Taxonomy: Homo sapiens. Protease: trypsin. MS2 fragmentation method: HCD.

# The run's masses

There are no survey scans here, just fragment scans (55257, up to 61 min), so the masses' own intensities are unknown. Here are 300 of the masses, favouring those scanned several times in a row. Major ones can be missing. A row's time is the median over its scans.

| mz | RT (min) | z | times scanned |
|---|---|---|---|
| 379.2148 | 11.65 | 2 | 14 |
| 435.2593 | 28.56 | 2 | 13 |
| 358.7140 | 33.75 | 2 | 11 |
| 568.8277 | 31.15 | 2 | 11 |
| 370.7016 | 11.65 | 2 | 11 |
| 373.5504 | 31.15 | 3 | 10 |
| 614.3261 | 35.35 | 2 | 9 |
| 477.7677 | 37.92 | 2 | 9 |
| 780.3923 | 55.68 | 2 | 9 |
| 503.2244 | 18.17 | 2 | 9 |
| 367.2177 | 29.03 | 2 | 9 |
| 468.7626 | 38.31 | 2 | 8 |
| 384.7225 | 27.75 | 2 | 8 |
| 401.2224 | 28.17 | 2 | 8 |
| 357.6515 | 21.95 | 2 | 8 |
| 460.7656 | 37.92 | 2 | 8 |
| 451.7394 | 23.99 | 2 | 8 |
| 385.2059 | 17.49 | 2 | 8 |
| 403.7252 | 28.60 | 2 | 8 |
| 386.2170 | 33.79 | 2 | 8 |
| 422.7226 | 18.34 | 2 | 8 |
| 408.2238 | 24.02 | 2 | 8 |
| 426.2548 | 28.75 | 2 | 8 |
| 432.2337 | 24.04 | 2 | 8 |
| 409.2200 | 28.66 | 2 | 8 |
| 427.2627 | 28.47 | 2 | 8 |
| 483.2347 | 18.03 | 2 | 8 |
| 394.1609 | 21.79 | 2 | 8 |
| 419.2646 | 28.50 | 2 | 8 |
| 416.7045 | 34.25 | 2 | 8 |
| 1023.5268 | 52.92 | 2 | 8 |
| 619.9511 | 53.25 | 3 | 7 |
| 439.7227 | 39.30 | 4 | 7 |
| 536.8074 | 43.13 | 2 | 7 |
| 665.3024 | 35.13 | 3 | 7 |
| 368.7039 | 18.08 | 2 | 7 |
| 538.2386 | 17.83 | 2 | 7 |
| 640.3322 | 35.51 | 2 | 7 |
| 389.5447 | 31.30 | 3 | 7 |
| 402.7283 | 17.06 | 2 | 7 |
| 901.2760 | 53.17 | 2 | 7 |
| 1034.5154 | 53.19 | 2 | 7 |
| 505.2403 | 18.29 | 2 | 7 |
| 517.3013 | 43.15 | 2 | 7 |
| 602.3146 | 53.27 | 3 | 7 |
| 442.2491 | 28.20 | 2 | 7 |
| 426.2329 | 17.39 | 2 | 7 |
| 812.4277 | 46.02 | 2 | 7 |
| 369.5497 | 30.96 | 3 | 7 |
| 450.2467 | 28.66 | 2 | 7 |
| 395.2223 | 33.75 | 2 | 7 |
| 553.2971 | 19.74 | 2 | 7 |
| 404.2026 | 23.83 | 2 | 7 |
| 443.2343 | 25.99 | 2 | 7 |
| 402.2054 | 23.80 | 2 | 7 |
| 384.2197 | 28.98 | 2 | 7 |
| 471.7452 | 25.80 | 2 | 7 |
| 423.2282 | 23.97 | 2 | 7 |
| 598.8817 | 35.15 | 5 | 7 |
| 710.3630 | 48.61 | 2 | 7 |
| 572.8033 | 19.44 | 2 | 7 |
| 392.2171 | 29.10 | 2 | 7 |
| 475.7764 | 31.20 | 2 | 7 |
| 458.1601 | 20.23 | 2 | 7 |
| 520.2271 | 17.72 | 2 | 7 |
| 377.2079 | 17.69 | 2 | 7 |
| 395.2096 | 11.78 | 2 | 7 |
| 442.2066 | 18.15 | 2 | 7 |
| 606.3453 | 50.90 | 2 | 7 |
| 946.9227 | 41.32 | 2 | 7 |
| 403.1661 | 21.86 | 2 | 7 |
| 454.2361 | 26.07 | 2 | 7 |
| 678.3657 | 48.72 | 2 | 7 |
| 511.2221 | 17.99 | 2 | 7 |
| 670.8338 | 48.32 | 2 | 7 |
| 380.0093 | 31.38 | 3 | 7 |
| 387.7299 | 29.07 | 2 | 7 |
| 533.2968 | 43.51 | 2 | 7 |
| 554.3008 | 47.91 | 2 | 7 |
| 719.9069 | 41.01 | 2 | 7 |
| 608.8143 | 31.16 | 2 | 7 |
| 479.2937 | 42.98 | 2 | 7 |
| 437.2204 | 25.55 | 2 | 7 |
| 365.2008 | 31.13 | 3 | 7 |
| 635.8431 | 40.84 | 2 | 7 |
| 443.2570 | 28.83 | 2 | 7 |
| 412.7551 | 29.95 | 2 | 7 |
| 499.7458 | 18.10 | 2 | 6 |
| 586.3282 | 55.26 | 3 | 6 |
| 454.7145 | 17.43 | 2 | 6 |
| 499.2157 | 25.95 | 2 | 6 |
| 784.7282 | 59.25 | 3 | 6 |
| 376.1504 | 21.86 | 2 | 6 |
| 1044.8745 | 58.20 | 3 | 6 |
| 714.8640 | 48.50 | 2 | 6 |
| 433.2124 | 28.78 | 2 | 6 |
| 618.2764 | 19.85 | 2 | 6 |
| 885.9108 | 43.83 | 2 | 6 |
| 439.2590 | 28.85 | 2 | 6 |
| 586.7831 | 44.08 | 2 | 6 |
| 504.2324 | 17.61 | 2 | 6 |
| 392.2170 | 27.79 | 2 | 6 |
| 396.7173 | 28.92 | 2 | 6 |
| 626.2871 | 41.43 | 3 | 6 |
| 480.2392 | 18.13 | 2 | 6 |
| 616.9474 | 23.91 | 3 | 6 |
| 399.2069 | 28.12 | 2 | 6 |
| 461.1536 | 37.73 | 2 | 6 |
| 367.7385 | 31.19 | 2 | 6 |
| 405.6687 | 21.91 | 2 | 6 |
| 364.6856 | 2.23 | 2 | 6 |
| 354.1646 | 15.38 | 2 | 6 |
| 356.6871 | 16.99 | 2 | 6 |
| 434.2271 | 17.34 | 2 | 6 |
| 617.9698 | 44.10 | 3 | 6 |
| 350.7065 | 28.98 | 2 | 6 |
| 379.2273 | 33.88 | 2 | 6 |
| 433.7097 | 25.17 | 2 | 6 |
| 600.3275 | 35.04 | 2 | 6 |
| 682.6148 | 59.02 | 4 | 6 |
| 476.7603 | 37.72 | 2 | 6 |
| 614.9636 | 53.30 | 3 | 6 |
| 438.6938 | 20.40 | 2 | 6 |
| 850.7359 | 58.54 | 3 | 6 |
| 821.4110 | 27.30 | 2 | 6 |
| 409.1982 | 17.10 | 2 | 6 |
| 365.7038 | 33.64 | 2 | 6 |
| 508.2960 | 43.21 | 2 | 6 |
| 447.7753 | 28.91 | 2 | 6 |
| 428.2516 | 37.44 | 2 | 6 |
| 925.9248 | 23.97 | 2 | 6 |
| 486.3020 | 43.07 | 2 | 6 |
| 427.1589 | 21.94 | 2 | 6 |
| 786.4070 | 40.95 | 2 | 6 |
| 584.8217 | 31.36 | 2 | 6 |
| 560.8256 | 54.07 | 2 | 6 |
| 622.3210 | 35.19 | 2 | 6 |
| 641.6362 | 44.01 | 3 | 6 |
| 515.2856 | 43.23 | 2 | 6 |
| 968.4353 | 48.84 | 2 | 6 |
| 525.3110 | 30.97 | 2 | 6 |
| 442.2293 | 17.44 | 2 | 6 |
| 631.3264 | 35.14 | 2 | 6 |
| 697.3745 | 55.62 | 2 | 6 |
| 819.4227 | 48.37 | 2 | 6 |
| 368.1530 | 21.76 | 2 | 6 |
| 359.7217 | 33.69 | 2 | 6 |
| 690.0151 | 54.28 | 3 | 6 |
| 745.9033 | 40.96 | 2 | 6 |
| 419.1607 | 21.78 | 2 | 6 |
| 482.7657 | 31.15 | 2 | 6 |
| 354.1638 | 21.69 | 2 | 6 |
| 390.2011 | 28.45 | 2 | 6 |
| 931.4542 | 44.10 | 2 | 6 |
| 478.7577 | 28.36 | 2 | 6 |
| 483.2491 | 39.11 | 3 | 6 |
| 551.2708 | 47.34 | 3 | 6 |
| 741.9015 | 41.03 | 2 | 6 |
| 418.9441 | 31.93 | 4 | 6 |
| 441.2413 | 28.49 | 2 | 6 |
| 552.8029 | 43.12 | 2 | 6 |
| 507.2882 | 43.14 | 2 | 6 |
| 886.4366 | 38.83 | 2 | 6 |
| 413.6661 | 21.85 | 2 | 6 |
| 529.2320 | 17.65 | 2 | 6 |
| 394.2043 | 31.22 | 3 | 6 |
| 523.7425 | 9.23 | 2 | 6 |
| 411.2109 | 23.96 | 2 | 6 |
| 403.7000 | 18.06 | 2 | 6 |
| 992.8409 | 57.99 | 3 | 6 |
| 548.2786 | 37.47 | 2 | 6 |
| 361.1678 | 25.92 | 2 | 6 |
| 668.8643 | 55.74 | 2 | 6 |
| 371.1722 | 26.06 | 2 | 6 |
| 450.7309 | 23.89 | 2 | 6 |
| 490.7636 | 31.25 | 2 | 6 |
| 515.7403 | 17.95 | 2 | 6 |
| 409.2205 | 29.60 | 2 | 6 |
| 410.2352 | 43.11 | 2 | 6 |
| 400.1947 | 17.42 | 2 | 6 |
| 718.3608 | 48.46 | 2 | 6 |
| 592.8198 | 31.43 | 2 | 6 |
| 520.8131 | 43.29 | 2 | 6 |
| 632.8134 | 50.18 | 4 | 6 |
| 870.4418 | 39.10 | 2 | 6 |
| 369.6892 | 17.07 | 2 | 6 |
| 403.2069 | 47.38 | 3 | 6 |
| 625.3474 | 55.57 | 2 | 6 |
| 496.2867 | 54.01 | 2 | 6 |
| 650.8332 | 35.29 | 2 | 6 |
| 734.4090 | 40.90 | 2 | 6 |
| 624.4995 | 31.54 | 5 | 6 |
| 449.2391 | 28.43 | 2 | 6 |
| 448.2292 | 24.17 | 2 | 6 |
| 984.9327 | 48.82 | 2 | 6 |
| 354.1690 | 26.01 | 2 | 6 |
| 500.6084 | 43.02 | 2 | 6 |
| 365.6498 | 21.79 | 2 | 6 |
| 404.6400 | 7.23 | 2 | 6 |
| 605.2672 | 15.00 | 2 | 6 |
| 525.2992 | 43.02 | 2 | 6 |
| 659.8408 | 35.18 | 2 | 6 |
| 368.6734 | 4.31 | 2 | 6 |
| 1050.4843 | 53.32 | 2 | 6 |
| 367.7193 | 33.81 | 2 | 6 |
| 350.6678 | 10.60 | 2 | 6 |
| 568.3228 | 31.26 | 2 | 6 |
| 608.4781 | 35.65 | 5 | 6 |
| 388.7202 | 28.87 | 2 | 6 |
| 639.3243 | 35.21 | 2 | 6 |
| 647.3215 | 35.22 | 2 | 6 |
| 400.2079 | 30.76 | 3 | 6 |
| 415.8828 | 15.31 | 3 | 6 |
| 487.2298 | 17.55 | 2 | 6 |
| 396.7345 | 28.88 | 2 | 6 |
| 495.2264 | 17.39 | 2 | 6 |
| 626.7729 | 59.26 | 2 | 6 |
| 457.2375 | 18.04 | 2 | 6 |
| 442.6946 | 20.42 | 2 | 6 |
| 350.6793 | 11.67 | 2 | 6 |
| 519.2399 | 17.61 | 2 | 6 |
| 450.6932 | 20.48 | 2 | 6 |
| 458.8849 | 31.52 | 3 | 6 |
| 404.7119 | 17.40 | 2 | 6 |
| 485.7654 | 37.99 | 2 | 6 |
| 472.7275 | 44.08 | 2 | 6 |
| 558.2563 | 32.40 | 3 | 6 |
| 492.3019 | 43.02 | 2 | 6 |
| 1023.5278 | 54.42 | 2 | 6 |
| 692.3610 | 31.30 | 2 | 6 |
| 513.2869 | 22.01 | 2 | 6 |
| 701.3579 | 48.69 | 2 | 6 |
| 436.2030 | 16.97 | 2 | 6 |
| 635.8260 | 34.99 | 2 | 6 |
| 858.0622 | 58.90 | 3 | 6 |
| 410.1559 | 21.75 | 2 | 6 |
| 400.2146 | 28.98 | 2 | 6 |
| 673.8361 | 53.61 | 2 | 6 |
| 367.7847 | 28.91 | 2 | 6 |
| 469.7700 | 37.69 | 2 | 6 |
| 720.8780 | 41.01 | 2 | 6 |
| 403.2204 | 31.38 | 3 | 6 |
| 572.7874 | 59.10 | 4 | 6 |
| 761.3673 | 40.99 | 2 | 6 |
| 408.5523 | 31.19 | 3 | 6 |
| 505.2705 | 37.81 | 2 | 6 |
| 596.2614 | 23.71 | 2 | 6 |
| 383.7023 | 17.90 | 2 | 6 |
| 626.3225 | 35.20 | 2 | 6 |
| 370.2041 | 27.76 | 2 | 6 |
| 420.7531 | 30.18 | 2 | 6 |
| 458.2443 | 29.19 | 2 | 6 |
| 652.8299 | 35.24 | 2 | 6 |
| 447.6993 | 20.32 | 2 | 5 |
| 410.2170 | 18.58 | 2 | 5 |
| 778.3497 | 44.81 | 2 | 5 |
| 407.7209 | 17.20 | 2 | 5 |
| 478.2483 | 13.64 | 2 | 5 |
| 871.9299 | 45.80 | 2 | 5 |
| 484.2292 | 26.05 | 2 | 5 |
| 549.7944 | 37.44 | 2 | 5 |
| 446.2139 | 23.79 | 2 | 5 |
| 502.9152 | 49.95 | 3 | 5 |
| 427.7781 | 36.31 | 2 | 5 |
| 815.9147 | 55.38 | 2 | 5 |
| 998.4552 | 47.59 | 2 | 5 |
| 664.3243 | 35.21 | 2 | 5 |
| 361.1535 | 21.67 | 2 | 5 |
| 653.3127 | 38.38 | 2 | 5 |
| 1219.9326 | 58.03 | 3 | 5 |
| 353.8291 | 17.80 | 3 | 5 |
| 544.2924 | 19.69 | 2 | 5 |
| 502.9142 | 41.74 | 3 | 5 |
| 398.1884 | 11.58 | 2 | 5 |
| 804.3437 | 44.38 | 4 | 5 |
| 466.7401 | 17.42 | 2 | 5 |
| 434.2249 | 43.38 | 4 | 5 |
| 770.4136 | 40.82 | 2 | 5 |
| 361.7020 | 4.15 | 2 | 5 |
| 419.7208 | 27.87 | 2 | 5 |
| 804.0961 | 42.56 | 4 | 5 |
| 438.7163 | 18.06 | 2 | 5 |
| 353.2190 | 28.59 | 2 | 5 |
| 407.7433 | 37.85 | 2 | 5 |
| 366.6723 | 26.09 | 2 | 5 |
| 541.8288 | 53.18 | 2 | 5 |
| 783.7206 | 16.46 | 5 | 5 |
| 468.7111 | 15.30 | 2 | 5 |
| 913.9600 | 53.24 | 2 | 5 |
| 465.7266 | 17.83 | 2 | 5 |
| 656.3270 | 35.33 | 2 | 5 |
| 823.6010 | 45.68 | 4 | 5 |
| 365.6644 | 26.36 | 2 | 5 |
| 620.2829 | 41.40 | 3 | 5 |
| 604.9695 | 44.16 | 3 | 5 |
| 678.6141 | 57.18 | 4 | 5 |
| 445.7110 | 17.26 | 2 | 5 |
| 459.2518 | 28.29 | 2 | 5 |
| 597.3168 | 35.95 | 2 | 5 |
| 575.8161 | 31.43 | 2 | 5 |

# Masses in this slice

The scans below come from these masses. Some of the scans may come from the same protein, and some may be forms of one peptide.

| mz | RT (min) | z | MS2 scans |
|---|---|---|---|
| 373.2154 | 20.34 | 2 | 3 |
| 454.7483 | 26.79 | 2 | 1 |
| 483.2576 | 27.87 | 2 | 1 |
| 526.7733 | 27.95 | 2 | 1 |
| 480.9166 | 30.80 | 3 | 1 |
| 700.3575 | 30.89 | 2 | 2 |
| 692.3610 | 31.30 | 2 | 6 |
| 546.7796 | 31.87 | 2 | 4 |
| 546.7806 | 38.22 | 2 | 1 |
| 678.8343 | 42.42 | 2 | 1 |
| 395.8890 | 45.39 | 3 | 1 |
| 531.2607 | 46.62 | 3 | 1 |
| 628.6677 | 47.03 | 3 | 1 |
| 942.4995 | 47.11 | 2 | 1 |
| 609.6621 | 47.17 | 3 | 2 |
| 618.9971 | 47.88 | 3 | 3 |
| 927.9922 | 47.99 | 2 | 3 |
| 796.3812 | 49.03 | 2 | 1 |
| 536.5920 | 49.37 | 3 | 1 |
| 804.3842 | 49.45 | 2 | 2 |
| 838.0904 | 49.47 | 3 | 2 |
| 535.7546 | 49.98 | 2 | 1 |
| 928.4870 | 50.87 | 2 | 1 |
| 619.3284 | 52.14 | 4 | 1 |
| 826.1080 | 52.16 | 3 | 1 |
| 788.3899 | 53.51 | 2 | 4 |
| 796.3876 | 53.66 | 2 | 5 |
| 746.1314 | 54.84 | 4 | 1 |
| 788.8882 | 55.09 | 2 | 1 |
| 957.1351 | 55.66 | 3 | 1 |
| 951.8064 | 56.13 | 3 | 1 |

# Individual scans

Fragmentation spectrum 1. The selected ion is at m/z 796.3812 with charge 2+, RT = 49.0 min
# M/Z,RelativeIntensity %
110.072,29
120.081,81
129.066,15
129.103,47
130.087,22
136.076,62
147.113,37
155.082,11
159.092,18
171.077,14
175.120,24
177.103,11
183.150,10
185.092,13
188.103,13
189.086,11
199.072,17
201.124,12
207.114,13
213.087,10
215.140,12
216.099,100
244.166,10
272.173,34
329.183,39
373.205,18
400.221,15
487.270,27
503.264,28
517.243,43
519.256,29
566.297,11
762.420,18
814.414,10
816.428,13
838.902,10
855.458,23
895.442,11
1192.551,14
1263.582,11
Annotated peaks:
129.103: y1-18
130.087: y1-17
147.113: y1
159.092: imm(W)
188.103: a2
199.072: b2-17
216.099: b2
329.183: b3
400.221: b4
519.256: y4
816.428: y7
1192.551: y10
1263.582: y11
Sequences that fit: {"TNLAMMNPSLP[+15.9949]GW[+15.9949]K": "20%", "TNLAMMNP[+15.9949]SLP[+15.9949]GWK": "10%", "another sequence or form": "70%"}

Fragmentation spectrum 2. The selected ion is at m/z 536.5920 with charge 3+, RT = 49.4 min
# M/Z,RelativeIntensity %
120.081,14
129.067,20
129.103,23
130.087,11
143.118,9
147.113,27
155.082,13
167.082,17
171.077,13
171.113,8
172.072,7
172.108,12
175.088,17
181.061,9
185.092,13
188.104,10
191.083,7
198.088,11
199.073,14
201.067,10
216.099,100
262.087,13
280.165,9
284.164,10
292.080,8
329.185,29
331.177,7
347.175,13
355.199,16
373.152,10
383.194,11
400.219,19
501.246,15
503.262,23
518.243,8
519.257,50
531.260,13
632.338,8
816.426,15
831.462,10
Annotated peaks:
129.103: y1-18
130.087: y1-17
147.113: y1
155.082: internal PG
167.082: internal PS-18
185.092: internal PS
188.104: a2
198.088: b2-18
199.073: b2-17
216.099: b2
262.087: internal M[+15.9949]N
329.185: b3
355.199: internal SLPG
373.152: internal PGW[+31.9898]
383.194: b4-17
400.219: b4
501.246: y4-18
503.262: a5
519.257: y4
531.260: b5
632.338: y5
816.426: y7
Sequences that fit: {"TNLAMM[+15.9949]NPSLPGW[+31.9898]K": "75%", "TNLAM[+15.9949]MNPSLPGW[+31.9898]K": "10%"}

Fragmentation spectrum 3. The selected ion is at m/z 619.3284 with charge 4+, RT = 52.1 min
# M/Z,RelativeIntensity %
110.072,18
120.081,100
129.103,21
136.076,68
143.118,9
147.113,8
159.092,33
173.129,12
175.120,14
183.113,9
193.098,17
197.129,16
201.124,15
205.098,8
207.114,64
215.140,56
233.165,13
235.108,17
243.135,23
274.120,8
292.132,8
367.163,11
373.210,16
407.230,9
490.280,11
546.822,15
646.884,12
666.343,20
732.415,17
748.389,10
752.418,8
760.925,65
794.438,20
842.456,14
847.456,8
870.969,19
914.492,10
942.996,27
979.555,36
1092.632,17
Annotated peaks:
120.081: imm(F)
136.076: imm(Y)
173.129: internal IS-28
175.120: y1
183.113: internal IS-18
201.124: internal IS
205.098: internal FG
207.114: internal SF-28
215.140: a2
235.108: internal SF
243.135: b2
274.120: internal SFG-18
292.132: internal SFG
490.280: y8^2+
546.822: y9^2+
646.884: y11^2+
666.343: y5
732.415: y13^2+
752.418: y14-17^2+
760.925: y14^2+
794.438: y6
842.456: y15^2+
870.969: y16^2+
914.492: y17^2+
942.996: y18^2+
979.555: y8
1092.632: y9
Sequences that fit: {"EIISFGSGYGGNSLLGKKC[+57.0215]FALR": "99%"}

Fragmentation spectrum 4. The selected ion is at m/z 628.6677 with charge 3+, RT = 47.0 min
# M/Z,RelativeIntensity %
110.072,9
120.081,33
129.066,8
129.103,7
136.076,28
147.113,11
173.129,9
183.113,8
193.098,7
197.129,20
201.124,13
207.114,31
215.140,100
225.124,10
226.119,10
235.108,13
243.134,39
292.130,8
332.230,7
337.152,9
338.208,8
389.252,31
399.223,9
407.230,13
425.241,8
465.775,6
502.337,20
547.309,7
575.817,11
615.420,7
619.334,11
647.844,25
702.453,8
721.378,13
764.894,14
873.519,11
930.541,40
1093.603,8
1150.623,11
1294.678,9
Compared with scan 3, the neutral mass is about 590.30 Da lighter. The peaks in common include that scan's b2. Moved by the same mass, divided by the ion's charge: scan 3's y8 to 389.252 (y3 here), y9 to 502.337 (y4 here), y14^2+ to 465.775 (y9^2+ here), y15^2+ to 547.309 (y10^2+ here), y16^2+ to 575.817 (y11^2+ here).
Annotated peaks:
120.081: imm(F)
129.103: y1-18
136.076: imm(Y)
147.113: y1
173.129: internal IS-28
183.113: internal IS-18
201.124: internal IS
207.114: internal SF-28
215.140: a2
225.124: b2-18
235.108: internal SF
243.134: b2
292.130: internal SFG
332.230: y2
338.208: b3-18
389.252: y3
425.241: b4-18
465.775: y9^2+
502.337: y4
547.309: y10^2+
575.817: y11^2+
615.420: y5
619.334: y12^2+
647.844: y13^2+
702.453: y6
721.378: y14^2+
764.894: y15^2+
873.519: y8
930.541: y9
1093.603: y10
1150.623: y11
1294.678: y13
Sequences that fit: {"EIISFGSGYGGNSLLGK[+57.0215]K": "90%"}

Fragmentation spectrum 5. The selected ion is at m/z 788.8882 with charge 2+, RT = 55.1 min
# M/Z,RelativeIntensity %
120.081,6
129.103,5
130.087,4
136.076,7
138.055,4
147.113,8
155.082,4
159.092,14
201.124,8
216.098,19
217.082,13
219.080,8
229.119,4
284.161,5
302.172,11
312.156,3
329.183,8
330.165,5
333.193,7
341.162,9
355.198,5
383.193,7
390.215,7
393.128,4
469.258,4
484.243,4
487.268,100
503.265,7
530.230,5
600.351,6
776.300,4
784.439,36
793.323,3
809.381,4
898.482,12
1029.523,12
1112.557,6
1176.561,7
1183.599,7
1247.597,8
Annotated peaks:
129.103: y1-18
130.087: y1-17
147.113: y1
155.082: internal PG
159.092: imm(W)
201.124: internal SL
217.082: b2
219.080: internal AM[+15.9949]
229.119: internal N[+0.9840]L
302.172: a3
312.156: b3-18
330.165: b3
333.193: y2
341.162: internal PGW
355.198: internal SLPG
383.193: b4-18
390.215: y3
393.128: internal M[+15.9949]MN
469.258: y4-18
484.243: b5-64
487.268: y4
530.230: b5-18
600.351: y5
776.300: b7-17
784.439: y7
793.323: b7
898.482: y8
1029.523: y9
1112.557: y10-64
1176.561: y10
1183.599: y11-64
1247.597: y11
Sequences that fit: {"TN[+0.9840]LAM[+15.9949]MNPSLPGWK": "85%", "another sequence or form": "15%"}

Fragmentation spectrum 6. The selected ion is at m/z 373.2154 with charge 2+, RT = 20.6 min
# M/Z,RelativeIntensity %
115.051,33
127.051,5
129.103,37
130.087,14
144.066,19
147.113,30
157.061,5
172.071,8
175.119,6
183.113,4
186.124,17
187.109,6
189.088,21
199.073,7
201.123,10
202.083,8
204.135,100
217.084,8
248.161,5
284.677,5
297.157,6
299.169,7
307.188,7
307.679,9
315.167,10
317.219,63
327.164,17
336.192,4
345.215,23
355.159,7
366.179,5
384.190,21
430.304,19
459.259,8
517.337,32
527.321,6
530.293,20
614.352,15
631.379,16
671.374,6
Annotated peaks:
115.051: b2
129.103: y1-18
130.087: y1-17
147.113: y1
172.071: internal GN
183.113: internal SL-18
186.124: y2-18
187.109: y2-17
201.123: internal SL
202.083: internal NS
204.135: y2
297.157: internal NSL-18
307.188: y6-18^2+
307.679: y6-17^2+
315.167: internal NSL
317.219: y3
336.192: y7-17^2+
430.304: y4
517.337: y5
614.352: y6-17
631.379: y6
671.374: y7-17
Sequences that fit: {"GGNSLLGK": "99%"}

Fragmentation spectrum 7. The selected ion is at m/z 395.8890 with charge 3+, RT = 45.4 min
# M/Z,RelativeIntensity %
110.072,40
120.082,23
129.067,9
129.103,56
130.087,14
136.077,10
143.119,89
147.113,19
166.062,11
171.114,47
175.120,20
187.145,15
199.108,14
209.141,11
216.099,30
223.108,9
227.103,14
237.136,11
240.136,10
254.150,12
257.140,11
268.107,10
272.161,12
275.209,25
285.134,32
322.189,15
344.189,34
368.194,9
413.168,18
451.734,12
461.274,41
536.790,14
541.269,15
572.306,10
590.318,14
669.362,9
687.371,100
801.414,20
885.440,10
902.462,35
Annotated peaks:
129.103: y1-18
130.087: y1-17
143.119: a2
147.113: y1
171.114: b2
199.108: internal PE-28
216.099: internal TN
227.103: internal PE
254.150: internal GIT-18
272.161: internal GIT
275.209: y2
344.189: y6^2+
413.168: internal PEGE
451.734: y8^2+
461.274: y4
536.790: y10^2+
572.306: y5-18
590.318: y5
669.362: y6-18
687.371: y6
801.414: y7
885.440: y8-17
902.462: y8
Sequences that fit: {"LGITNPEGEKK": "99%"}

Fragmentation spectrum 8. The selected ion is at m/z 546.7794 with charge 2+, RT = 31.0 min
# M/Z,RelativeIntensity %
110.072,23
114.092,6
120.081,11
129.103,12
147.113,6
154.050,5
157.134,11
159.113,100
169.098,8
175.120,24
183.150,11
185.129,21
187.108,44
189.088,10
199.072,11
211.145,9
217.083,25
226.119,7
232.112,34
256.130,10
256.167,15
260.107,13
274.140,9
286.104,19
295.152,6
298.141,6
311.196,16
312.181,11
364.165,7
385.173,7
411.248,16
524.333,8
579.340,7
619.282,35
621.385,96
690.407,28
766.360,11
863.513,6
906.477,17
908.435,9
Annotated peaks:
120.081: imm(F)
129.103: y1-18
147.113: y1
157.134: a2
185.129: b2
187.108: y2-17
256.130: internal PSA
256.167: b3
364.165: y3
619.282: y6
766.360: y7
908.435: y9
Sequences that fit: {"LAAAFPSAC[+57.0215]GK": "99%"}

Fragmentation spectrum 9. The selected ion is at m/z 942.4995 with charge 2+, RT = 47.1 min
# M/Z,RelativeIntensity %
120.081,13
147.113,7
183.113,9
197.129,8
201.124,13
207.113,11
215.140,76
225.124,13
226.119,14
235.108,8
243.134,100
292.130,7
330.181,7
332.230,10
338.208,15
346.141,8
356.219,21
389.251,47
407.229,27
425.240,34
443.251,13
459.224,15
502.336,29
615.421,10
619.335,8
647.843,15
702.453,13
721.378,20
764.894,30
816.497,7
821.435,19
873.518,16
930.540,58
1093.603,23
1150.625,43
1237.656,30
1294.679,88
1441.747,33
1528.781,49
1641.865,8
Same neutral mass as scan 4, in a different charge state and at about the same time. Recurring here: that scan's y9, y10, y11, y12^2+, y13, y13^2+, y14^2+ and y15^2+.
Annotated peaks:
120.081: imm(F)
147.113: y1
183.113: internal IS-18
201.124: internal IS
207.113: internal SF-28
215.140: a2
225.124: b2-18
235.108: internal SF
243.134: b2
292.130: internal SFG
332.230: y2
338.208: b3-18
356.219: b3
389.251: y3
425.240: b4-18
443.251: b4
502.336: y4
615.421: y5
619.335: y12^2+
647.843: y13^2+
702.453: y6
721.378: y14^2+
764.894: y15^2+
816.497: y7
821.435: y16^2+
873.518: y8
930.540: y9
1093.603: y10
1150.625: y11
1237.656: y12
1294.679: y13
1441.747: y14
1528.781: y15
1641.865: y16
Sequences that fit: {"EIISFGSGYGGNSLLGK[+57.0215]K": "90%"}

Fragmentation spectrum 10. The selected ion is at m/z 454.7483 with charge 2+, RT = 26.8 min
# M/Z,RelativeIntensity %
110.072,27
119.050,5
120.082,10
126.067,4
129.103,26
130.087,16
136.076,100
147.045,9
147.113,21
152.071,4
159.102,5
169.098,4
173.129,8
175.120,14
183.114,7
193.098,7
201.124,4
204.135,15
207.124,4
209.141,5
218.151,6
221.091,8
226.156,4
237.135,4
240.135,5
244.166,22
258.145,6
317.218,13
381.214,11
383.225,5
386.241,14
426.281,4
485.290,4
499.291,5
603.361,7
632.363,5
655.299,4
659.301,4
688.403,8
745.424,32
Against scan 6, the neutral mass is about 163.07 Da heavier. The peaks in common include that scan's y1, y2 and y3.
Annotated peaks:
129.103: y1-18
130.087: y1-17
136.076: imm(Y)
147.113: y1
173.129: internal SL-28
183.114: internal SL-18
193.098: a2
201.124: internal SL
204.135: y2
221.091: b2
317.218: y3
688.403: y7
745.424: y8
Sequences that fit: {"YGGNSLLGK": "99%"}

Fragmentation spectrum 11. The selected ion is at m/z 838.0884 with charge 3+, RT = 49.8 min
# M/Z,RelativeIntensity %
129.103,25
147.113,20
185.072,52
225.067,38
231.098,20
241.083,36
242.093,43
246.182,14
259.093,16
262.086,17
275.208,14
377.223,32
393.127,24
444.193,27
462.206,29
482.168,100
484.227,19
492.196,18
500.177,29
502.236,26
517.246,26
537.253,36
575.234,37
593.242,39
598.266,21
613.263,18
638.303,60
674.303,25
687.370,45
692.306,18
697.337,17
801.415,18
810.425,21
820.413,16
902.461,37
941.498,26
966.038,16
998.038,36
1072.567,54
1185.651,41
Annotated peaks:
129.103: y1-18
147.113: y1
231.098: a2
241.083: b2-18
259.093: b2
275.208: y2
500.177: b4-18
613.263: b5-18
687.370: y6
801.415: y7
902.461: y8
1072.567: y10
1185.651: y11
Sequences that fit: {"EEGW[+15.9949]LAEHMLILGITNPEGEKK at M+2": "90%"}

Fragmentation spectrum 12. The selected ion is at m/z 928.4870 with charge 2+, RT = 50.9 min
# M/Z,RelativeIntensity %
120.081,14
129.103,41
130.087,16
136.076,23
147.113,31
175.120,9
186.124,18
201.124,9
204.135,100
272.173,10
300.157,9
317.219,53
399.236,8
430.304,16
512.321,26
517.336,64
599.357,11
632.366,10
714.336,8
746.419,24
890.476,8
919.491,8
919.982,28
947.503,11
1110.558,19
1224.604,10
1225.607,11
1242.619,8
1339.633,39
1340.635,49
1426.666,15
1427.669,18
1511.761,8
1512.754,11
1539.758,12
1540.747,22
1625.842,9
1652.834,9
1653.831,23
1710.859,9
Against scan 10, the neutral mass is about 947.48 Da heavier. Recurring here: that scan's y1, y2 and y3.
Annotated peaks:
120.081: imm(F)
129.103: y1-18
130.087: y1-17
136.076: imm(Y)
147.113: y1
186.124: y2-18
201.124: internal IS
204.135: y2
317.219: y3
399.236: b3
430.304: y4
512.321: b4
517.336: y5
599.357: b5
632.366: y6
746.419: b6
890.476: b8
947.503: b9
1110.558: b10
1224.604: b12
1225.607: b12 isotope
1339.633: b13
1340.635: b13 isotope
1426.666: b14
1427.669: b14 isotope
1511.761: a15
1512.754: a15 isotope
1539.758: b15
1652.834: b16
Sequences that fit: {"REIISFGSGYGGN[+0.9840]SLLGK": "99%"}

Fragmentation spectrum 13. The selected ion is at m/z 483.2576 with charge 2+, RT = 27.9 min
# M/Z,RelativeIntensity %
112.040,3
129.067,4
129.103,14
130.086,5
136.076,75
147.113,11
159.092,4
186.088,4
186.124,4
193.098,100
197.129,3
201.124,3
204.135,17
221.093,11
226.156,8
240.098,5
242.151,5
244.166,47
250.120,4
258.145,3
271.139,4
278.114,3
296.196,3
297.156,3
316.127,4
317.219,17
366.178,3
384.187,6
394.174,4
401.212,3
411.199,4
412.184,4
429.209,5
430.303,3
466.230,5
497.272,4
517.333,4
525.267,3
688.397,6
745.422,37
Relative to scan 10, the neutral mass is about 57.02 Da heavier. Shared peaks include that scan's y1, y2, y3, y7 and y8. Moved by the same mass: that scan's b2 to 278.114 (b3 here).
Annotated peaks:
129.103: y1-18
130.086: y1-17
136.076: imm(Y)
147.113: y1
186.124: y2-18
193.098: a2
201.124: internal SL
204.135: y2
221.093: b2
250.120: a3
278.114: b3
316.127: internal GGNS
317.219: y3
430.303: y4
517.333: y5
688.397: y7
745.422: y8
Sequences that fit: {"GYGGNSLLGK": "99%"}

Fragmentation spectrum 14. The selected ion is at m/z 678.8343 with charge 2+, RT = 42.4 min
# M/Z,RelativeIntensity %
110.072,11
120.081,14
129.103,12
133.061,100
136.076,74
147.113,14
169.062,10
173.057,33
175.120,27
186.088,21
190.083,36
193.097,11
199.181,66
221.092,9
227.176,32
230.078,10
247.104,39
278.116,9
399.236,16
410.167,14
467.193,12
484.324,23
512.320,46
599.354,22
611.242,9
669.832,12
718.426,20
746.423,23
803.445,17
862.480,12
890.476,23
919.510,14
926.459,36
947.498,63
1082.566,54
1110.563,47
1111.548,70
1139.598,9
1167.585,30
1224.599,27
Against scan 12, the neutral mass is about 499.31 Da lighter. Recurring here: scan 12's b3, b4, b5, b6, b8, b9, b10 and b12. Moved by the same mass: that scan's y6 to 133.061 (y1 here).
Annotated peaks:
120.081: imm(F)
133.061: y1
136.076: imm(Y)
173.057: y2-17
190.083: y2
193.097: internal GY-28
199.181: internal II-28
221.092: internal GY
227.176: internal II
230.078: y3-17
247.104: y3
278.116: internal GYG
399.236: b3
410.167: y4
467.193: y5
484.324: a4
512.320: b4
599.354: b5
611.242: y7
669.832: p-18^2+
718.426: a6
746.423: b6
803.445: b7
862.480: a8
890.476: b8
947.498: b9
1082.566: a10
1110.563: b10
1167.585: b11
1224.599: b12
Sequences that fit: {"REIISFGSGYGGN": "99%"}

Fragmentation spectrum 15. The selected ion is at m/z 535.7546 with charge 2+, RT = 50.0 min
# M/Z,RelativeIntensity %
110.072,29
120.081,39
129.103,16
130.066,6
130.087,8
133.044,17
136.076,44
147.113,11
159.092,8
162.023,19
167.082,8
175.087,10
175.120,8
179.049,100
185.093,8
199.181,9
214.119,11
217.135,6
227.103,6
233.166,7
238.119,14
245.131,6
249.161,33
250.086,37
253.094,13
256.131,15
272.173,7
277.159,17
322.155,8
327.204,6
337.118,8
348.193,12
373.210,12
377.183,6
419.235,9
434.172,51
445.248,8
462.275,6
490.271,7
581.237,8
Annotated peaks:
120.081: imm(F)
133.044: imm(C(cam))
136.076: imm(Y)
167.082: internal PS-18
179.049: y1
185.093: internal PS
214.119: internal AAA
217.135: internal FP-28
238.119: internal PSA-18
245.131: internal FP
249.161: a2
250.086: y2
256.131: internal PSA
277.159: b2
327.204: internal LAAA
337.118: y3
348.193: b3
419.235: b4
434.172: y4
462.275: a5
490.271: b5
581.237: y5
Sequences that fit: {"YLAAAFPSAC[+57.0215]": "99%"}

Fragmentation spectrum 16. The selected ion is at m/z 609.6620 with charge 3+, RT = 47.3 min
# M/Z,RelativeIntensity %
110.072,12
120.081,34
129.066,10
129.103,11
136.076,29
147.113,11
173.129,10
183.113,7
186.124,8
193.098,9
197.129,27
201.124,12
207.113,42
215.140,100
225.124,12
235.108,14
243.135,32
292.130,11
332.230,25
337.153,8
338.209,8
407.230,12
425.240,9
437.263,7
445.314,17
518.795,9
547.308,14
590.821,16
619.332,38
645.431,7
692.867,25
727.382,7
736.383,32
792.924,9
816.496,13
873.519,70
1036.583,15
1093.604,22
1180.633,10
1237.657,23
Relative to scan 4, the neutral mass is about 57.02 Da lighter. The peaks in common include that scan's b2 and y1. Moved by the same mass: that scan's y3 to 332.230, y4 to 445.314, y6 to 645.431, y8 to 816.496, y9 to 873.519.
Annotated peaks:
120.081: imm(F)
129.103: y1-18
136.076: imm(Y)
147.113: y1
173.129: internal IS-28
183.113: internal IS-18
186.124: internal GK
201.124: internal IS
207.113: internal SF-28
215.140: a2
225.124: b2-18
235.108: internal SF
243.135: b2
292.130: internal SFG
332.230: y3
338.209: b3-18
425.240: b4-18
437.263: y9^2+
445.314: y4
518.795: y10^2+
547.308: y11^2+
590.821: y12^2+
619.332: y13^2+
645.431: y6
692.867: y14^2+
727.382: y15-18^2+
736.383: y15^2+
792.924: y16^2+
816.496: y8
873.519: y9
1036.583: y10
1093.604: y11
1180.633: y12
1237.657: y13
Sequences that fit: {"EIISFGSGYGGNSLLGKK": "99%"}

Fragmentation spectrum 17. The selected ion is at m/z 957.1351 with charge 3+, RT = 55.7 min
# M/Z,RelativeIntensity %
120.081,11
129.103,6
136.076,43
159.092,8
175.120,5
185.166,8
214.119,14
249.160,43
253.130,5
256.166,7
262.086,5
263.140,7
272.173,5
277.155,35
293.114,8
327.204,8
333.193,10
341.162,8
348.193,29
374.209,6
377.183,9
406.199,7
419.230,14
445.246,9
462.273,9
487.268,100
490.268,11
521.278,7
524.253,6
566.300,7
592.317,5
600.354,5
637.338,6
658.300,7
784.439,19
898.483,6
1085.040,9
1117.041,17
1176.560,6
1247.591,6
Annotated peaks:
120.081: imm(F)
129.103: y1-18
136.076: imm(Y)
159.092: imm(W)
214.119: internal AAA
249.160: a2
256.166: internal LAA
262.086: internal M[+15.9949]N
277.155: b2
327.204: internal LAAA
333.193: y2
341.162: internal PGW
348.193: b3
419.230: b4
462.273: a5
487.268: y4
490.268: b5
600.354: y5
637.338: b6
658.300: internal PSAC[+57.0215]GK[+57.0215]
784.439: y7
898.483: y8
1085.040: y20-64^2+
1117.041: y20^2+
1176.560: y10
1247.591: y11
Sequences that fit: {"YLAAAFPSAC[+57.0215]GK[+57.0215]TNLAMM[+15.9949]NPSLPGWK": "20%", "YLAAAFPSAC[+57.0215]GK[+57.0215]TNLAM[+15.9949]MNPSLPGWK": "15%", "another sequence or form": "65%"}

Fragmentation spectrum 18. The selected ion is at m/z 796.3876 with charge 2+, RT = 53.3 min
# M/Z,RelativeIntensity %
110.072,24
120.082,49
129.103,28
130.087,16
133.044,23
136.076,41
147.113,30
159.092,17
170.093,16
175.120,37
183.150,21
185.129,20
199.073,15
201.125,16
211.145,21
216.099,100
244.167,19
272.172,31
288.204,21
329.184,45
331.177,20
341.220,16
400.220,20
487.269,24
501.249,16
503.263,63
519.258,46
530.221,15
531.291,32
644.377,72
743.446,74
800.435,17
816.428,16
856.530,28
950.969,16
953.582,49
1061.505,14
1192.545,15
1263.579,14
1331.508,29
Annotated peaks:
129.103: y1-18
130.087: y1-17
147.113: y1
159.092: imm(W)
199.073: b2-17
216.099: b2
329.184: b3
331.177: y2-18
400.220: b4
501.249: y4-18
519.258: y4
816.428: y7
1061.505: y9
1192.545: y10
1263.579: y11
Sequences that fit: {"TNLAMMNPSLP[+15.9949]GW[+15.9949]K": "35%", "TNLAMM[+15.9949]NPSLP[+15.9949]GWK": "30%", "TNLAMM[+15.9949]NPSLPGW[+15.9949]K": "10%", "another sequence or form": "25%"}

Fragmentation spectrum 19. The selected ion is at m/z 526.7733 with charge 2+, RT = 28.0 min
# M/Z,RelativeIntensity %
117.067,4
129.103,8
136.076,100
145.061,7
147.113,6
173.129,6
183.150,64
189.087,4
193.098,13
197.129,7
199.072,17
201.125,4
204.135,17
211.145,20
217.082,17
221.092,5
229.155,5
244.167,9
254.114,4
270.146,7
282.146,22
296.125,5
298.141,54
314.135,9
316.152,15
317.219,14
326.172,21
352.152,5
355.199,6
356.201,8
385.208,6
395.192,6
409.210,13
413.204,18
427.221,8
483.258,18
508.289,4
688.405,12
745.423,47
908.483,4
Relative to scan 13, this peptide measures about 87.03 Da heavier. Recurring here: that scan's y1, y2, y3, y7 and y8.
Annotated peaks:
117.067: a2
129.103: y1-18
136.076: imm(Y)
145.061: b2
147.113: y1
204.135: y2
317.219: y3
483.258: y10^2+
688.405: y7
745.423: y8
908.483: y9
Sequences that fit: {"SGYGGNSLLGK": "99%"}

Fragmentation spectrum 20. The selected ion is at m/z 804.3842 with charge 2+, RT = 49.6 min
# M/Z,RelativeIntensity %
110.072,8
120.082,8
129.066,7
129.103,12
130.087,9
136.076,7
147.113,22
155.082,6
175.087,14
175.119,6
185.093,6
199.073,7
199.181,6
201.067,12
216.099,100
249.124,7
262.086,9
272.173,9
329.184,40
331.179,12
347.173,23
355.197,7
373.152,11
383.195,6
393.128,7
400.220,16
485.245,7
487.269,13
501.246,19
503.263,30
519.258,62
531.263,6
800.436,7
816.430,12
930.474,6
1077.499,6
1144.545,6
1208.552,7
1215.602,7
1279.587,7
Annotated peaks:
129.103: y1-18
130.087: y1-17
147.113: y1
155.082: internal PG
185.093: internal PS
199.073: b2-17
216.099: b2
262.086: internal M[+15.9949]N
329.184: b3
347.173: y2-18
355.197: internal SLPG
373.152: internal PGW[+31.9898]
383.195: b4-17
393.128: internal MM[+15.9949]N
400.220: b4
501.246: y4-18
503.263: a5
519.258: y4
531.263: b5
816.430: y7
930.474: y8
1077.499: y9
1144.545: y10-64
1208.552: y10
1279.587: y11
Sequences that fit: {"TNLAMM[+15.9949]NPSLPGW[+31.9898]K": "85%", "another sequence or form": "15%"}

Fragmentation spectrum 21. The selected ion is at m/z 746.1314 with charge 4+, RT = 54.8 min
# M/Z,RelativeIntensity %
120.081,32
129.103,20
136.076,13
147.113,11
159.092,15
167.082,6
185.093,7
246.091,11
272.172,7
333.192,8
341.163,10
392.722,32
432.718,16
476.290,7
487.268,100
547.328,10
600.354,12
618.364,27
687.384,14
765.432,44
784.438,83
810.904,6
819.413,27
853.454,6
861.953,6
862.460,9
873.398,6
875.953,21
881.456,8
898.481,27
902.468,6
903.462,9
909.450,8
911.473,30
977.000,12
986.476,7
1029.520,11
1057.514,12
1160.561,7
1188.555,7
Relative to scan 5, this peptide measures about 1404.73 Da heavier. The peaks in common include scan 5's y1, y2, y4, y5, y7, y8 and y9.
Annotated peaks:
120.081: imm(F)
129.103: y1-18
136.076: imm(Y)
147.113: y1
159.092: imm(W)
167.082: internal PS-18
185.093: internal PS
246.091: internal MN
333.192: y2
341.163: internal PGW
392.722: y7^2+
476.290: b4
487.268: y4
547.328: b5
600.354: y5
618.364: b6
687.384: y6
765.432: b7
784.438: y7
810.904: b15-17^2+
819.413: b15^2+
875.953: b16^2+
881.456: y8-17
898.481: y8
902.468: b17-18^2+
911.473: b17^2+
977.000: b18^2+
1029.520: y9
1160.561: y10
Sequences that fit: {"KYLAAAFPSAC[+57.0215]GK[+57.0215]TNLAMMNPSLPGWK": "65%", "another sequence or form": "35%"}

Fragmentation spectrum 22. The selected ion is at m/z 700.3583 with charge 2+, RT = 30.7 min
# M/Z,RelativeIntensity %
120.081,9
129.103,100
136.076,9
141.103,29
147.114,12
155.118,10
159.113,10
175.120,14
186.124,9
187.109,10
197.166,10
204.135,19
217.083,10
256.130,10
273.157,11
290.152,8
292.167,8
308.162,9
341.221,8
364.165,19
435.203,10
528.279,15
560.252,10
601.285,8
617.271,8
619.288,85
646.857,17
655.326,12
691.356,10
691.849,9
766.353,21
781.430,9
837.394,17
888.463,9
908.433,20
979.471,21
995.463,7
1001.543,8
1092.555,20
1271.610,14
Annotated peaks: no ion series assigned
Sequences that fit: no reliable match

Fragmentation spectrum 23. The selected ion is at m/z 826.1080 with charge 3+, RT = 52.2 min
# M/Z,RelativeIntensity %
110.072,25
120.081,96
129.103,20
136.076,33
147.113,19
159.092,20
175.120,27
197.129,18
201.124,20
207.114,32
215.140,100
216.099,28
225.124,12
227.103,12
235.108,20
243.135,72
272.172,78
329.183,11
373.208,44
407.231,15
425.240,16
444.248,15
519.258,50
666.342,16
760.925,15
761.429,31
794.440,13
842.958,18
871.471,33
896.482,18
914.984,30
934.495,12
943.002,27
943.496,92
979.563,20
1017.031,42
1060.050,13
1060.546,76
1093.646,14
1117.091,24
Annotated peaks:
120.081: imm(F)
136.076: imm(Y)
175.120: y1
201.124: internal IS
215.140: a2
225.124: b2-18
243.135: b2
425.240: b4-18
666.342: y5
761.429: y14^2+
794.440: y6
842.958: y15^2+
871.471: y16^2+
896.482: b18-18^2+
914.984: y17^2+
934.495: y18-18^2+
943.496: y18^2+
979.563: y8
1017.031: y19^2+
1060.546: y20^2+
1117.091: y21^2+
Sequences that fit: {"EIISFGSGYGGN[+0.9840]SLLGKKC[+57.0215]FALR at M+1": "90%"}

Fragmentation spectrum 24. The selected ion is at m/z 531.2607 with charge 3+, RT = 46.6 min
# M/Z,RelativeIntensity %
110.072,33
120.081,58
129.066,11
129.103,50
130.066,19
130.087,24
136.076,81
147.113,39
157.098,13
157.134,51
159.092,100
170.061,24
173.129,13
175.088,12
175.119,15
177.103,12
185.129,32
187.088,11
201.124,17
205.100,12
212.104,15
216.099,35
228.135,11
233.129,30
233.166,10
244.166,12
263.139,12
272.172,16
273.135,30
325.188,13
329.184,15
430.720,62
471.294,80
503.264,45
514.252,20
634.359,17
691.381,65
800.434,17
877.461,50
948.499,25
Annotated peaks:
129.103: y1-18
130.087: y1-17
147.113: y1
159.092: imm(W)
216.099: b2
329.184: b3
503.264: y4
800.434: y7
Sequences that fit: {"TNLAMM[+15.9949]NPSLP[+15.9949]GWK": "20%", "TNLAM[+15.9949]MNPSLP[+15.9949]GWK": "15%", "another sequence or form": "65%"}

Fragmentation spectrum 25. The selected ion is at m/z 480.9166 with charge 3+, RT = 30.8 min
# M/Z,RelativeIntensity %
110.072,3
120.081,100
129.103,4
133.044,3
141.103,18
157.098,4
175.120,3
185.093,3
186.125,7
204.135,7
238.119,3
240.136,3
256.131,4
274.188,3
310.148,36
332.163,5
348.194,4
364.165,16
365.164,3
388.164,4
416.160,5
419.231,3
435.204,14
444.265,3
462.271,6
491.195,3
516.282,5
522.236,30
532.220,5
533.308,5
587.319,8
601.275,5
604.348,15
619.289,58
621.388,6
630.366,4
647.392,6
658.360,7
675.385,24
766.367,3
Against scan 8, the neutral mass is about 348.18 Da heavier. Shared peaks include that scan's y3 and y6. Moved by the same mass: that scan's b2 to 533.308 (b4 here), b3 to 604.348 (b5 here).
Annotated peaks:
120.081: imm(F)
129.103: y1-18
133.044: imm(C(cam))
157.098: internal PS-28
185.093: internal PS
186.125: b1
204.135: y2
238.119: internal PSA-18
256.131: internal PSA
310.148: y6^2+
332.163: b2-17
348.194: internal YLA
364.165: y3
416.160: internal PSAC[+57.0215]
419.231: internal YLAA
435.204: y4
444.265: b3-18
462.271: b3
516.282: b4-17
522.236: y5
533.308: b4
587.319: b5-17
601.275: y6-18
604.348: b5
619.289: y6
647.392: a6
658.360: b6-17
675.385: b6
Sequences that fit: {"[+57.0215]-KYLAAAFPSAC[+57.0215]GK": "60%", "K[+57.0215]YLAAAFPSAC[+57.0215]GK": "25%"}

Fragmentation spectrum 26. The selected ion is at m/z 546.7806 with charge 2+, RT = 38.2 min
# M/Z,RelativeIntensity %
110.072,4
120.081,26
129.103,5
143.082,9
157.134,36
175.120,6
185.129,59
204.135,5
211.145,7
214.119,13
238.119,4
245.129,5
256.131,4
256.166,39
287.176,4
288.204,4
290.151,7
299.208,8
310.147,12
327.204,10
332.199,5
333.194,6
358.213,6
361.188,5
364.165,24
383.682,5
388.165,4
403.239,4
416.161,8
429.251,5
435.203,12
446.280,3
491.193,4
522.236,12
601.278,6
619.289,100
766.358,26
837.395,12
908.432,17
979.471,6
The same precursor as scan 8, but 7 min later. The peaks in common include scan 8's b2, b3, y3, y6, y7 and y9.
Annotated peaks:
120.081: imm(F)
129.103: y1-18
143.082: internal AA
157.134: a2
185.129: b2
204.135: y2
214.119: internal AAA
238.119: internal PSA-18
245.129: internal FP
256.131: internal PSA
256.166: b3
290.151: internal AAF
299.208: a4
310.147: y6^2+
327.204: b4
361.188: internal AAAF
364.165: y3
383.682: y7^2+
416.161: internal PSAC[+57.0215]
435.203: y4
522.236: y5
601.278: y6-18
619.289: y6
766.358: y7
837.395: y8
908.432: y9
979.471: y10
Sequences that fit: {"LAAAFPSAC[+57.0215]GK": "99%"}

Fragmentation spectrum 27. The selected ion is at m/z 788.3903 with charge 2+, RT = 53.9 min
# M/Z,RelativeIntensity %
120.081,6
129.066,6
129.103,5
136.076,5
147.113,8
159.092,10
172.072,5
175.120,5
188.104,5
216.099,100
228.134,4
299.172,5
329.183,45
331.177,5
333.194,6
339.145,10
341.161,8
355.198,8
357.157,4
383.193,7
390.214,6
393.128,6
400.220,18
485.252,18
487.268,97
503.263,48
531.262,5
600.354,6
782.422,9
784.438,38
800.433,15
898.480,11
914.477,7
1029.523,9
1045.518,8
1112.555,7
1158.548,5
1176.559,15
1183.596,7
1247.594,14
Relative to scan 5, the neutral mass is about 1.00 Da lighter. Recurring here: that scan's y2, y3, y4, y5, y7, y8, y10 and y11.
Annotated peaks:
129.103: y1-18
147.113: y1
159.092: imm(W)
188.104: a2
216.099: b2
228.134: internal NL
299.172: internal NLA
329.183: b3
333.194: y2
341.161: internal PGW
355.198: internal SLPG
383.193: b4-17
390.214: y3
393.128: internal MM[+15.9949]N
400.220: b4
487.268: y4
503.263: a5
531.262: b5
600.354: y5
784.438: y7
898.480: y8
1045.518: y9
1112.555: y10-64
1158.548: y10-18
1176.559: y10
1183.596: y11-64
1247.594: y11
Sequences that fit: {"TNLAMM[+15.9949]NPSLPGWK": "85%", "TNLAMMNPSLP[+15.9949]GWK": "5%"}

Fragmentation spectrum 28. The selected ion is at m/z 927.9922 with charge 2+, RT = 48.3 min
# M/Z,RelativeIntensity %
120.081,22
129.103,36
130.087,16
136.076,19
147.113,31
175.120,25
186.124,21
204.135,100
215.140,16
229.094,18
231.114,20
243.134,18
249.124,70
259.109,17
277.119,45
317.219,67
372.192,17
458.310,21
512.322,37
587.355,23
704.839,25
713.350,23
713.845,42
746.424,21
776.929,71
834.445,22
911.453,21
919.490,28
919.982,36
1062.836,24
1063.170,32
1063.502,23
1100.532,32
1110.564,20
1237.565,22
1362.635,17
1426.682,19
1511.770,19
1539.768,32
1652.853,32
Against scan 12, this peptide measures about 0.99 Da lighter. Shared peaks include that scan's b4, b6, b10, y1, y2 and y3.
Annotated peaks:
120.081: imm(F)
129.103: y1-18
130.087: y1-17
136.076: imm(Y)
147.113: y1
186.124: y2-18
204.135: y2
229.094: internal GGN
317.219: y3
372.192: internal GNSL
512.322: b4
713.350: b14^2+
746.424: b6
1110.564: b10
Sequences that fit: {"REIISFGSGYGGNSLLGK": "90%"}

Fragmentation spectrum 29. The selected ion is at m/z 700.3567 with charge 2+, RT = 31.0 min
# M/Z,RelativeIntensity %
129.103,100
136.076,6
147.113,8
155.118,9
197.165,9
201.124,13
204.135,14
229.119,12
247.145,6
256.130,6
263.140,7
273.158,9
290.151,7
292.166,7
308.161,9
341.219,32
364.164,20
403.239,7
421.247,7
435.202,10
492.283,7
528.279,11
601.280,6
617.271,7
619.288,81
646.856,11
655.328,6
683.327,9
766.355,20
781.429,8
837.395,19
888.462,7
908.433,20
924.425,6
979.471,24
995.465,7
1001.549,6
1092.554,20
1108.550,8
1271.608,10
Annotated peaks: no ion series assigned
Sequences that fit: unknown

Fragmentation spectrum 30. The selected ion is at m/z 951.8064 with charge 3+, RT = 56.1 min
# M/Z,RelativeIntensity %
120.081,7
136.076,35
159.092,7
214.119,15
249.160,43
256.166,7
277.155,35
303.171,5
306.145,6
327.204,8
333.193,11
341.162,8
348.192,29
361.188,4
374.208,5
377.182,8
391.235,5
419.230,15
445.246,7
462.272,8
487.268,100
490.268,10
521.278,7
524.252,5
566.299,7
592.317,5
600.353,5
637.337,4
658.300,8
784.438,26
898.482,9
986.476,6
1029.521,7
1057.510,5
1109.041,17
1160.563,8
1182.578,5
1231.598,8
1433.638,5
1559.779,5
Relative to scan 15, this peptide measures about 1782.90 Da heavier. The peaks in common include scan 15's b2, b3, b4 and b5.
Annotated peaks:
120.081: imm(F)
136.076: imm(Y)
159.092: imm(W)
214.119: internal AAA
249.160: a2
256.166: internal LAA
277.155: b2
327.204: internal LAAA
333.193: y2
341.162: internal PGW
348.192: b3
361.188: internal AAAF
391.235: a4
419.230: b4
462.272: a5
487.268: y4
490.268: b5
600.353: y5
637.337: b6
658.300: internal PSAC[+57.0215]GK[+57.0215]
784.438: y7
898.482: y8
1029.521: y9
1109.041: y20^2+
1160.563: y10
1182.578: y21^2+
1231.598: y11
1559.779: y14
Sequences that fit: {"YLAAAFPSAC[+57.0215]GK[+57.0215]TNLAMMNPSLPGWK": "70%", "another sequence or form": "30%"}

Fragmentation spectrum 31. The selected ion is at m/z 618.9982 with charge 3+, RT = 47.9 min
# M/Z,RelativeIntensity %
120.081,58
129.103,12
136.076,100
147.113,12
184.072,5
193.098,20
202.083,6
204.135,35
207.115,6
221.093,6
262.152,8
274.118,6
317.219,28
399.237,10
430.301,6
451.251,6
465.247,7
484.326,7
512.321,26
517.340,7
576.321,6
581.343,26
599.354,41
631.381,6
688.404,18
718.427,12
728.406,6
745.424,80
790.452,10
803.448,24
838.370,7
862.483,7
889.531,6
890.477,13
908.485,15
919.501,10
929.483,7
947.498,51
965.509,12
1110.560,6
Same neutral mass as scan 28, in a different charge state and at about the same time. The peaks in common include that scan's b4, b10, y1, y2 and y3.
Annotated peaks:
120.081: imm(F)
129.103: y1-18
136.076: imm(Y)
147.113: y1
184.072: internal NS-18
193.098: internal GY-28
202.083: internal NS
204.135: y2
221.093: internal GY
317.219: y3
399.237: b3
430.301: y4
465.247: b9-18^2+
484.326: a4
512.321: b4
517.340: y5
581.343: b5-18
599.354: b5
631.381: y6
688.404: y7
728.406: b6-18
745.424: y8
803.448: b7
862.483: a8
890.477: b8
908.485: y9
919.501: a9
929.483: b9-18
947.498: b9
965.509: y10
1110.560: b10
Sequences that fit: {"REIISFGSGYGGNSLLGK": "99%"}

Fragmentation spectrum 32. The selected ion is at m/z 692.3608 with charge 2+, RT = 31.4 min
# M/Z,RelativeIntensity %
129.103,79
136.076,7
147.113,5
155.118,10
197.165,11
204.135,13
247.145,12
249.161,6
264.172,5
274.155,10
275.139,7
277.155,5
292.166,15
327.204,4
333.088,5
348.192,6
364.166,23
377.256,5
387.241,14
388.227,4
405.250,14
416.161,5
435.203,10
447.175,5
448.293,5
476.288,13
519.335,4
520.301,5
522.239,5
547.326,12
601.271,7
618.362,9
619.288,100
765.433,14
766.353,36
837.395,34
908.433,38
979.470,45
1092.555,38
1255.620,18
Against scan 26, the neutral mass is about 291.16 Da heavier. The peaks in common include scan 26's y3, y4, y5, y6, y7, y8, y9 and y10. Moved by the same mass: that scan's b2 to 476.288 (b4 here), b3 to 547.326 (b5 here), b4 to 618.362 (b6 here).
Annotated peaks:
129.103: y1-18
136.076: imm(Y)
147.113: y1
204.135: y2
249.161: internal YL-28
264.172: a2
274.155: b2-18
275.139: b2-17
277.155: internal YL
292.166: b2
327.204: internal LAAA
348.192: internal YLA
364.166: y3
377.256: a3
387.241: b3-18
388.227: b3-17
405.250: b3
416.161: internal PSAC[+57.0215]
435.203: y4
448.293: a4
476.288: b4
522.239: y5
547.326: b5
618.362: b6
619.288: y6
765.433: b7
766.353: y7
837.395: y8
908.433: y9
979.470: y10
1092.555: y11
1255.620: y12
Sequences that fit: {"KYLAAAFPSAC[+57.0215]GK": "99%"}

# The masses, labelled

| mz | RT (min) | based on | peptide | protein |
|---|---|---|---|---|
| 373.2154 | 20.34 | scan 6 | GGNSLLGK | PCK1 (or a close relative) |
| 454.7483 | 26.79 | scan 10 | YGGNSLLGK | PCK1 (or a close relative) |
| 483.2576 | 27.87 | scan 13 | GYGGNSLLGK | PCK1 (or a close relative) |
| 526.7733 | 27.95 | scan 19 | SGYGGNSLLGK | PCK1 (or a close relative) |
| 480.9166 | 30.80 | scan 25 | [+57.0215]-KYLAAAFPSAC[+57.0215]GK (site uncertain) | PCK1 |
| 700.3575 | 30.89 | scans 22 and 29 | unknown | - |
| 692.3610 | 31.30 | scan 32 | KYLAAAFPSAC[+57.0215]GK | PCK1 |
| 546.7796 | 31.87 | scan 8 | LAAAFPSAC[+57.0215]GK | PCK1 |
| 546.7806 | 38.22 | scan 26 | LAAAFPSAC[+57.0215]GK | PCK1 |
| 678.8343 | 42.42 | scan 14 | REIISFGSGYGGN | PCK1 (or a close relative) |
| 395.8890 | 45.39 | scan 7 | LGITNPEGEKK | PCK1 |
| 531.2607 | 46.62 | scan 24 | TNLAMM[+15.9949]NPSLP[+15.9949]GWK (only a guess) | PCK1, if the peptide is right |
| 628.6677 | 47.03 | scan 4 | EIISFGSGYGGNSLLGK[+57.0215]K | PCK1 (or a close relative) |
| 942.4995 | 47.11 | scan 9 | EIISFGSGYGGNSLLGK[+57.0215]K | PCK1 (or a close relative) |
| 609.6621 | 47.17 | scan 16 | EIISFGSGYGGNSLLGKK | PCK1 (or a close relative) |
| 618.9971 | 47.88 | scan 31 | REIISFGSGYGGNSLLGK | PCK1 (or a close relative) |
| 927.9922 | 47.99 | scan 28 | REIISFGSGYGGNSLLGK | PCK1 (or a close relative) |
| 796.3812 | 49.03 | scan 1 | TNLAMMNPSLP[+15.9949]GW[+15.9949]K (only a guess) | PCK1, if the peptide is right |
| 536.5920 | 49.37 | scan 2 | TNLAMM[+15.9949]NPSLPGW[+31.9898]K (site uncertain) | PCK1 |
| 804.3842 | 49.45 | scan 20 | TNLAMM[+15.9949]NPSLPGW[+31.9898]K | PCK1 |
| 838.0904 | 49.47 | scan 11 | EEGW[+15.9949]LAEHMLILGITNPEGEKK at M+2 | PCK1 |
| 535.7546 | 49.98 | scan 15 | YLAAAFPSAC[+57.0215] | PCK1 |
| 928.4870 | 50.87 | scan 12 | REIISFGSGYGGN[+0.9840]SLLGK | PCK1 (or a close relative) |
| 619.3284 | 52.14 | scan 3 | EIISFGSGYGGNSLLGKKC[+57.0215]FALR | PCK1 (or a close relative) |
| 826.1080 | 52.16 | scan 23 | EIISFGSGYGGN[+0.9840]SLLGKKC[+57.0215]FALR at M+1 | PCK1 (or a close relative) |
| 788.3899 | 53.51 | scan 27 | TNLAMM[+15.9949]NPSLPGWK (site uncertain) | PCK1 |
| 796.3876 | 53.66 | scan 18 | TNLAMMNPSLP[+15.9949]GW[+15.9949]K (only a guess) | PCK1, if the peptide is right |
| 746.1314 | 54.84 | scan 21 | KYLAAAFPSAC[+57.0215]GK[+57.0215]TNLAMMNPSLPGWK (uncertain) | PCK1, if the peptide is right |
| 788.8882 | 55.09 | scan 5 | TN[+0.9840]LAM[+15.9949]MNPSLPGWK | PCK1 |
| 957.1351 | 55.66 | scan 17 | YLAAAFPSAC[+57.0215]GK[+57.0215]TNLAMM[+15.9949]NPSLPGWK (only a guess) | PCK1, if the peptide is right |
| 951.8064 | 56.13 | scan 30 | YLAAAFPSAC[+57.0215]GK[+57.0215]TNLAMMNPSLPGWK (uncertain) | PCK1, if the peptide is right |

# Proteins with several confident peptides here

- Scans 2, 3, 4, 5, 6, 7, 8, 9, 10, 11, 12, 13, 14, 15, 16, 19, 20, 23, 25, 26, 27, 28, 31 and 32: 14 peptides of Phosphoenolpyruvate carboxykinase, cytosolic [GTP] (PCK1, P35558). These scans cover residues 226-249 and 257-304 of its 622 residues. 8 of the peptides could also come from a close relative. Scans 1, 17, 18, 21, 24 and 30 may belong here too.